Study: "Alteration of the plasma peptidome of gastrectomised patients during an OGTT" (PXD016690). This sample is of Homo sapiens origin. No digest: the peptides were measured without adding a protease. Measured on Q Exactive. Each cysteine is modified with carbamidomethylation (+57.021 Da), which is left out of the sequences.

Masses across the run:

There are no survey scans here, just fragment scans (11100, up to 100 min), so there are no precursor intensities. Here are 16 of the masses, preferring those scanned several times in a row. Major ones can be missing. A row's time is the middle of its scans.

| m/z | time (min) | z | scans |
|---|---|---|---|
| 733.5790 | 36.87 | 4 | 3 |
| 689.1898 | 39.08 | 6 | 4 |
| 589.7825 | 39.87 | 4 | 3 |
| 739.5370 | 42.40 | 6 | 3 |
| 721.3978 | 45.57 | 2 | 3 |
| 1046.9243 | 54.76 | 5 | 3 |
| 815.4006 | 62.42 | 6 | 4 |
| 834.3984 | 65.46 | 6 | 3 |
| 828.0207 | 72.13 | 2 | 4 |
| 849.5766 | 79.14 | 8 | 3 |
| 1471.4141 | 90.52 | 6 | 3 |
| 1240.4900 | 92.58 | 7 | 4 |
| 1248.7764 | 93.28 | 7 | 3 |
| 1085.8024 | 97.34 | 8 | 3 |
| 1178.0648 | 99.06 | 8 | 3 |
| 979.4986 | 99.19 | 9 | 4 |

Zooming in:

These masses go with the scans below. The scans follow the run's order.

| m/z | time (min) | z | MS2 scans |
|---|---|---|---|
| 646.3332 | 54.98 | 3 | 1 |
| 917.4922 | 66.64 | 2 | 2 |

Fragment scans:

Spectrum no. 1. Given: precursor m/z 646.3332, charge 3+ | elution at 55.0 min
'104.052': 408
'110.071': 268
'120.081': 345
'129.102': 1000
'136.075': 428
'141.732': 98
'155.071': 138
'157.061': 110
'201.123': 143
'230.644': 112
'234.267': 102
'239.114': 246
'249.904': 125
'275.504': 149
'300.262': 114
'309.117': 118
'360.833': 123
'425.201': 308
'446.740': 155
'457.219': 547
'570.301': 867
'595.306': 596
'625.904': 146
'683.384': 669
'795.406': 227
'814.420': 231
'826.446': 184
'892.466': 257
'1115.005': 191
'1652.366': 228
Candidates, best first: {"THFAILMSSGPSIGIKDY": "90%"}
Explained peaks:
'104.052': 408 <immonium M>
'110.071': 268 <immonium H>
'120.081': 345 <immonium F>
'129.102': 1000 <?>
'136.075': 428 <immonium Y>
'141.732': 98 <?>
'155.071': 138 <?>
'157.061': 110 <?>
'201.123': 143 <internal SI>
'230.644': 112 <?>
'234.267': 102 <?>
'239.114': 246 <b_2>
'249.904': 125 <?>
'275.504': 149 <?>
'300.262': 114 <?>
'309.117': 118 <?>
'360.833': 123 <?>
'425.201': 308 <y_3>
'446.740': 155 <y_8^2>
'457.219': 547 <b_4>
'570.301': 867 <b_5>
'595.306': 596 <y_5>
'625.904': 146 <?>
'683.384': 669 <b_6>
'795.406': 227 <?>
'814.420': 231 <b_7>
'826.446': 184 <?>
'892.466': 257 <y_8>
'1115.005': 191 <?>
'1652.366': 228 <?>

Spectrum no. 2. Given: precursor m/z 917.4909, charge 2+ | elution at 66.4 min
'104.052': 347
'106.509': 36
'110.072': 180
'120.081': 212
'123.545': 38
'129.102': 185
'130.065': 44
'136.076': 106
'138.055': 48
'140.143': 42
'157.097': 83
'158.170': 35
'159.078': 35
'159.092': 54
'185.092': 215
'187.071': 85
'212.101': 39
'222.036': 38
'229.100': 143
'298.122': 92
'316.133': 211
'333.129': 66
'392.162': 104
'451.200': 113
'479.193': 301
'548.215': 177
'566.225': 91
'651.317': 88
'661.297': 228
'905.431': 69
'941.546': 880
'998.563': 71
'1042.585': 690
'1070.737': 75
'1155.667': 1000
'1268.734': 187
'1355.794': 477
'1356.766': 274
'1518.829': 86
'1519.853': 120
Candidates, best first: {"SPMYSIITPNILRLES": "90%"}
Explained peaks:
'104.052': 347 <immonium M>
'106.509': 36 <?>
'110.072': 180 <?>
'120.081': 212 <?>
'123.545': 38 <?>
'129.102': 185 <?>
'130.065': 44 <?>
'136.076': 106 <immonium Y>
'138.055': 48 <?>
'140.143': 42 <?>
'157.097': 83 <a_2>
'158.170': 35 <?>
'159.078': 35 <?>
'159.092': 54 <?>
'185.092': 215 <b_2>
'187.071': 85 <?>
'212.101': 39 <internal PN>
'222.036': 38 <?>
'229.100': 143 <internal PM>
'298.122': 92 <b_3-18>
'316.133': 211 <b_3>
'333.129': 66 <?>
'392.162': 104 <internal PMY>
'451.200': 113 <a_4>
'479.193': 301 <b_4>
'548.215': 177 <b_5-18>
'566.225': 91 <b_5>
'651.317': 88 <?>
'661.297': 228 <b_6-18>
'905.431': 69 <?>
'941.546': 880 <y_8>
'998.563': 71 <?>
'1042.585': 690 <y_9>
'1070.737': 75 <?>
'1155.667': 1000 <y_10>
'1268.734': 187 <y_11>
'1355.794': 477 <y_12>
'1356.766': 274 <?>
'1518.829': 86 <y_13>
'1519.853': 120 <?>

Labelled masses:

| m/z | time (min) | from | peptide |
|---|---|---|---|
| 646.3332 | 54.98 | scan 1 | THFAILMSSGPSIGIKDY |
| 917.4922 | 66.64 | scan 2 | SPMYSIITPNILRLES |